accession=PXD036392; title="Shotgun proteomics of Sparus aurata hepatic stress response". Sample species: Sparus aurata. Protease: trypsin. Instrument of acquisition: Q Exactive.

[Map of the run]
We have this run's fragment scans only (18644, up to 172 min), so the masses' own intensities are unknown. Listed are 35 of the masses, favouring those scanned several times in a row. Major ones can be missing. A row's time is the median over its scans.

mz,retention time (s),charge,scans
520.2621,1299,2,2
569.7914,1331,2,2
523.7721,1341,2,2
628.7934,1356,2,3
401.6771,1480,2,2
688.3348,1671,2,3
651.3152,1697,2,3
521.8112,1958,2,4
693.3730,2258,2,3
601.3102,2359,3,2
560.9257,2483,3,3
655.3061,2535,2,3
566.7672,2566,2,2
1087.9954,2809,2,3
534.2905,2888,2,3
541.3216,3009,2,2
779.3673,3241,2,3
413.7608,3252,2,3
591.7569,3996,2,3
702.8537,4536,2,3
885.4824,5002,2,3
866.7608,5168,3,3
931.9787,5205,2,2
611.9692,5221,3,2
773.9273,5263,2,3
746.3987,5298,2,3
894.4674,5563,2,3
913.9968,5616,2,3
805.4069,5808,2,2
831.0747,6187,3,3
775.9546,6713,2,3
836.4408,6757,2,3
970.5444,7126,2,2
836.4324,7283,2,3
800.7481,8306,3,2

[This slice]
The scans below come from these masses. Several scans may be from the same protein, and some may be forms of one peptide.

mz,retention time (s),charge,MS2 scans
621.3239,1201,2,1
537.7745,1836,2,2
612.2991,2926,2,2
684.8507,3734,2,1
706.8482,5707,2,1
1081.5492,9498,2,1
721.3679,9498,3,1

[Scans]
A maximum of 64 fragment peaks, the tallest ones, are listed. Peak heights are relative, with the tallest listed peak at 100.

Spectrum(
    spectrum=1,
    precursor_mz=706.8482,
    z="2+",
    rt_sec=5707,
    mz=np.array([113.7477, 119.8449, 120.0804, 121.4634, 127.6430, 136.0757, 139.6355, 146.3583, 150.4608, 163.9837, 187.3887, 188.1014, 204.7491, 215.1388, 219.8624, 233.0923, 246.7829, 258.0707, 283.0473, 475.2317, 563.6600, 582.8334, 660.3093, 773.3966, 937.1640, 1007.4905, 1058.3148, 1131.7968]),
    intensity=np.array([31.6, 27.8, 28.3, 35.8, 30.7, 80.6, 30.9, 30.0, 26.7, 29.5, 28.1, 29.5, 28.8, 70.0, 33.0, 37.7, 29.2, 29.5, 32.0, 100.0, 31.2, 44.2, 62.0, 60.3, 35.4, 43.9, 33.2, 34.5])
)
ID: ELYSFLNAPAC(cam)K (confidence 90%)
Source protein: PYD and CARD domain containing (LOC115567534, A0A671Y314)
Fragment matches:
mz,ion
120.0804,immonium F
136.0757,immonium Y
215.1388,a2
475.2317,y4
660.3093,y6
773.3966,y7
1007.4905,y9

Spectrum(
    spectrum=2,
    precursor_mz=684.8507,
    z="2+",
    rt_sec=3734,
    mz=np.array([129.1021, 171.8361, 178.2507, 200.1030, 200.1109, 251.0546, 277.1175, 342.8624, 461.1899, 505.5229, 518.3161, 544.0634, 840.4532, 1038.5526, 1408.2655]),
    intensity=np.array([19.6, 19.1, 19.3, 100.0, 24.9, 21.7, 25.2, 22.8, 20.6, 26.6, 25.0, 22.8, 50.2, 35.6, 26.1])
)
ID: AQMPTPETALPGR (confidence 90%)
Source protein: Mitochondrial peptide methionine sulfoxide reductase (msraa, A0A671UEN8)
Fragment matches:
mz,ion
200.1030,b2
840.4532,y8
1038.5526,y10

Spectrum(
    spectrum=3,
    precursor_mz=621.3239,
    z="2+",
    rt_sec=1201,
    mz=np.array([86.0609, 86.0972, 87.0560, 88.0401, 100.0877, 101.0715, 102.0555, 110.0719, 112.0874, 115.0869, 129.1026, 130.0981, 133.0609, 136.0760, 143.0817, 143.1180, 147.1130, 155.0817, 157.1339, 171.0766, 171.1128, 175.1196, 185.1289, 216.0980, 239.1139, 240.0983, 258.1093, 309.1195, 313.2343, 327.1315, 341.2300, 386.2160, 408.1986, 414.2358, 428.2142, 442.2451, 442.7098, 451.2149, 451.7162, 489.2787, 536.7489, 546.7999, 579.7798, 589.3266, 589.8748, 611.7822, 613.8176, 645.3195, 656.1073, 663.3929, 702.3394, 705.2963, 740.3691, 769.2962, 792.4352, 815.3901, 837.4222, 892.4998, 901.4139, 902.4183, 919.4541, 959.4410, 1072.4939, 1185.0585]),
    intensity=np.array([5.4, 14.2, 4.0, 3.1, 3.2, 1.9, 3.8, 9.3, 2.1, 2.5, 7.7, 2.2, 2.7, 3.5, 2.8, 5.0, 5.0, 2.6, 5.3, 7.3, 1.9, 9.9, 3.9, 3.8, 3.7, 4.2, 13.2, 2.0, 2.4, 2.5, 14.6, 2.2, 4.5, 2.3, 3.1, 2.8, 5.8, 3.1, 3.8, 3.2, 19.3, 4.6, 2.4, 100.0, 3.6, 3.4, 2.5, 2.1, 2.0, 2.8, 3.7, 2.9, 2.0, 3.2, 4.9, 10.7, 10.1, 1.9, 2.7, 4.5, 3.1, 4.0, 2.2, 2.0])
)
ID: ALRPPQEQM(ox)R (confidence 95%)
Source protein: PYD and CARD domain containing (LOC115567534, A0A671Y314)
Fragment matches:
mz,ion
86.0972,immonium L/I
101.0715,immonium Q
102.0555,immonium E
112.0874,immonium R-NH3
157.1339,a2
175.1196,y1
185.1289,b2
313.2343,a3
341.2300,b3
386.2160,y3-CH4SO
451.2149,y7++
589.3266,parent-CH4SO++
663.3929,b6
740.3691,y6-CH4SO
792.4352,b7
837.4222,y7-CH4SO
901.4139,y7

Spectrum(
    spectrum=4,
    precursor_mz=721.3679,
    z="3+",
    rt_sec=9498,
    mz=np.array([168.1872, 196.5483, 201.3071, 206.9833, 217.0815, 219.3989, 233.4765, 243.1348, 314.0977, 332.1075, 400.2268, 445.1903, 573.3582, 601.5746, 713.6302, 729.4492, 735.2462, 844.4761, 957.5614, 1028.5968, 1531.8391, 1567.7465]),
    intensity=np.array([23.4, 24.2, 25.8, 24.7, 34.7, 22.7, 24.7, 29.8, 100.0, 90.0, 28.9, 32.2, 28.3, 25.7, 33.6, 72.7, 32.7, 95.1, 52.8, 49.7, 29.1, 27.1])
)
ID: DSEIISEMTQAIDGVLEALK (confidence 90%)
Source protein: Apolipoprotein B (APOB, A0A671VIR8)
Fragment matches:
mz,ion
217.0815,internal-SE
243.1348,internal-EI
314.0977,b3-H2O
332.1075,b3
445.1903,b4
573.3582,y5
729.4492,y7
844.4761,y8
957.5614,y9
1028.5968,y10

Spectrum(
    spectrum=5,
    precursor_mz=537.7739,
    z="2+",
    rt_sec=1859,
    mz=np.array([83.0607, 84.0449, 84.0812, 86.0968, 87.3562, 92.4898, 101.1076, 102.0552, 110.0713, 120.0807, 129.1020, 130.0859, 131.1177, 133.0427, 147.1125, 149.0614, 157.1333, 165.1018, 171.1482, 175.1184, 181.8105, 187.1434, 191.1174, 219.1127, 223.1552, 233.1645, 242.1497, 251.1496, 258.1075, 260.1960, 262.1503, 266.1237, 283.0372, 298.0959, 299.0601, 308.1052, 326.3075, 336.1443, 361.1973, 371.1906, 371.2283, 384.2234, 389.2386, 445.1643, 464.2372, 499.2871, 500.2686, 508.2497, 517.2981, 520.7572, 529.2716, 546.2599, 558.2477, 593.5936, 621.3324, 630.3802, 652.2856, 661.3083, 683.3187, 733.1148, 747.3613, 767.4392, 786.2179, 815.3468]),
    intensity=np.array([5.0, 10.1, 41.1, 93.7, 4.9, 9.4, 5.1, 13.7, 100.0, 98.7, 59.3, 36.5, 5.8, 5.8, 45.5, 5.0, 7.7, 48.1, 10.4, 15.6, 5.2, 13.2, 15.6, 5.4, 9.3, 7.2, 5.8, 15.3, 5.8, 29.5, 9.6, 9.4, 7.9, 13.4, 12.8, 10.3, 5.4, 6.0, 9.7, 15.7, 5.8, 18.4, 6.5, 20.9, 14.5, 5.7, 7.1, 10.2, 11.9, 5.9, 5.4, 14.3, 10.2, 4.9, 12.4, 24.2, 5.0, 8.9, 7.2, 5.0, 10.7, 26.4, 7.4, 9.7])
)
ID: FC(cam)HIQELK (confidence 99%)
Source protein: Fatty acid-binding protein, liver-type (Q4QY75)
Fragment matches:
mz,ion
84.0449,immonium E-H2O
84.0812,immonium K-NH3
86.0968,immonium L/I
101.1076,immonium K
102.0552,immonium E
110.0713,immonium H
120.0807,immonium F
129.1020,y1-H2O
130.0859,y1-NH3
133.0427,immonium C(cam)
147.1125,y1
223.1552,internal-HI-CO
242.1497,internal-IQ
251.1496,internal-HI
258.1075,internal-QE
260.1960,y2
298.0959,internal-C(cam)H
308.1052,b2
371.1906,internal-IQE
371.2283,y3-H2O
384.2234,y6++
389.2386,y3
445.1643,b3
464.2372,y7++
499.2871,y4-H2O
500.2686,y4-NH3
508.2497,internal-HIQE
517.2981,y4
558.2477,b4
630.3802,y5
767.4392,y6
815.3468,b6

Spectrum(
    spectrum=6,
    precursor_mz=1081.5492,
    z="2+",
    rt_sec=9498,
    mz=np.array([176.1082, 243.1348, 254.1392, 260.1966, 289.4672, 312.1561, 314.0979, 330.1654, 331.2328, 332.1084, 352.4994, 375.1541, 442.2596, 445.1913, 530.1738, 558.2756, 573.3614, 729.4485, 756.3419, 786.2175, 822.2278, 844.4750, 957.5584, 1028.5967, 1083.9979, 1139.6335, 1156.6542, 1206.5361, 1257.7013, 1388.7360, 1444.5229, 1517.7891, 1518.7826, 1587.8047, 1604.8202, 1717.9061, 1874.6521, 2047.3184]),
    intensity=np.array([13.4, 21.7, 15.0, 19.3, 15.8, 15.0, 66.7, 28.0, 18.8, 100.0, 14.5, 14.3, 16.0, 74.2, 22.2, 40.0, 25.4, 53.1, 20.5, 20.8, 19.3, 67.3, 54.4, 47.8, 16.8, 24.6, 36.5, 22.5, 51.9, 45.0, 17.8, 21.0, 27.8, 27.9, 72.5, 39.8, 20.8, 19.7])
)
Same neutral mass as scan 4, in a different charge state and at about the same time. The peaks in common include scan 4's b3, b4, y5, y7, y8, y9 and y10.
ID: DSEIISEMTQAIDGVLEALK (confidence 99%)
Source protein: Apolipoprotein B (APOB, A0A671VIR8)
Fragment matches:
mz,ion
243.1348,internal-EI
260.1966,y2
312.1561,internal-SEI-H2O
314.0979,b3-H2O
330.1654,internal-SEI
331.2328,y3
332.1084,b3
445.1913,b4
558.2756,b5
573.3614,y5
729.4485,y7
756.3419,b7-H2O
844.4750,y8
957.5584,y9
1028.5967,y10
1139.6335,y11-NH3
1156.6542,y11
1257.7013,y12
1388.7360,y13
1517.7891,y14
1518.7826,y14 13C
1604.8202,y15
1717.9061,y16

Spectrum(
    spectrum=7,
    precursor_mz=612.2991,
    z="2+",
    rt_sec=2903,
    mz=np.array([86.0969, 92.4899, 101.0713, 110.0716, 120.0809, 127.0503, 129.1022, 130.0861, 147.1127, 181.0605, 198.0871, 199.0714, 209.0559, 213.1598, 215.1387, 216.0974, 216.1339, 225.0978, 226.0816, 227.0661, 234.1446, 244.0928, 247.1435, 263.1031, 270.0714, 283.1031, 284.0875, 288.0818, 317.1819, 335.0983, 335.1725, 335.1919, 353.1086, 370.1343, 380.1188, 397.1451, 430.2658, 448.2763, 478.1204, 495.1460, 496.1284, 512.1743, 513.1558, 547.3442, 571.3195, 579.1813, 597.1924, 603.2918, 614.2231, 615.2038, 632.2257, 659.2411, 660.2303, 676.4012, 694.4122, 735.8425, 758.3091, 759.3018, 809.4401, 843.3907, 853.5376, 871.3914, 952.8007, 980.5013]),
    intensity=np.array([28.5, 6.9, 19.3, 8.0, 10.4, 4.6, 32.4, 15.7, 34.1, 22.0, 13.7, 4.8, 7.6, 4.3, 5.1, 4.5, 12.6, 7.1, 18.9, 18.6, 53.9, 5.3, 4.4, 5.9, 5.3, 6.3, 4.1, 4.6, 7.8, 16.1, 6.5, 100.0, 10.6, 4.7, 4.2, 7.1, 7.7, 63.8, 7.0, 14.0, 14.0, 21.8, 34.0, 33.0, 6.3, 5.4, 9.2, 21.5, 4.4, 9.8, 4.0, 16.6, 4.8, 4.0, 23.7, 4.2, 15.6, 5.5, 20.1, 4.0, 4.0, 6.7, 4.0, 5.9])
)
ID: QN(deam)GNDFVITSK (confidence 99%)
Source protein: Fatty acid-binding protein, liver-type (Q4QY75)
Fragment matches:
mz,ion
86.0969,immonium L/I
101.0713,a1
120.0809,immonium F
129.1022,y1-H2O
130.0861,y1-NH3
147.1127,y1
213.1598,internal-VI
215.1387,internal-IT
216.0974,a2
216.1339,y2-H2O
226.0816,b2-H2O
227.0661,b2-NH3
234.1446,y2
244.0928,b2
247.1435,internal-FV
263.1031,internal-DF
283.1031,b3-H2O
284.0875,b3-NH3
317.1819,y3-H2O
335.1919,y3
397.1451,b4-H2O
430.2658,y4-H2O
448.2763,y4
512.1743,b5-H2O
513.1558,b5-NH3
547.3442,y5
603.2918,parent-H2O++
659.2411,b6-H2O
660.2303,b6-NH3
676.4012,y6-H2O
694.4122,y6
758.3091,b7-H2O
809.4401,y7
871.3914,b8-H2O
980.5013,y9

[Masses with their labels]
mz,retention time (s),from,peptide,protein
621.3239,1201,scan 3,ALRPPQEQM(ox)R,PYD and CARD domain containing (A0A671Y314)
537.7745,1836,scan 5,FC(cam)HIQELK,"Fatty acid-binding protein, liver-type (Q4QY75)"
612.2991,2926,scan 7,QN(deam)GNDFVITSK,"Fatty acid-binding protein, liver-type (Q4QY75)"
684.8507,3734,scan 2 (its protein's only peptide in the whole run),AQMPTPETALPGR,msraa (rests on one peptide)
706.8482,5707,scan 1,ELYSFLNAPAC(cam)K,PYD and CARD domain containing (A0A671Y314)
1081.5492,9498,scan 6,DSEIISEMTQAIDGVLEALK,APOB
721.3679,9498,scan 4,DSEIISEMTQAIDGVLEALK,APOB

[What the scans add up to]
- Scans 1 and 3: 2 peptides of PYD and CARD domain containing (LOC115567534, A0A671Y314). These scans cover residues 154-175 of its 197 residues.
- Scans 5 and 7: 2 peptides of Fatty acid-binding protein, liver-type (Q4QY75). These scans cover residues 43-53 and 97-104 of its 126 residues.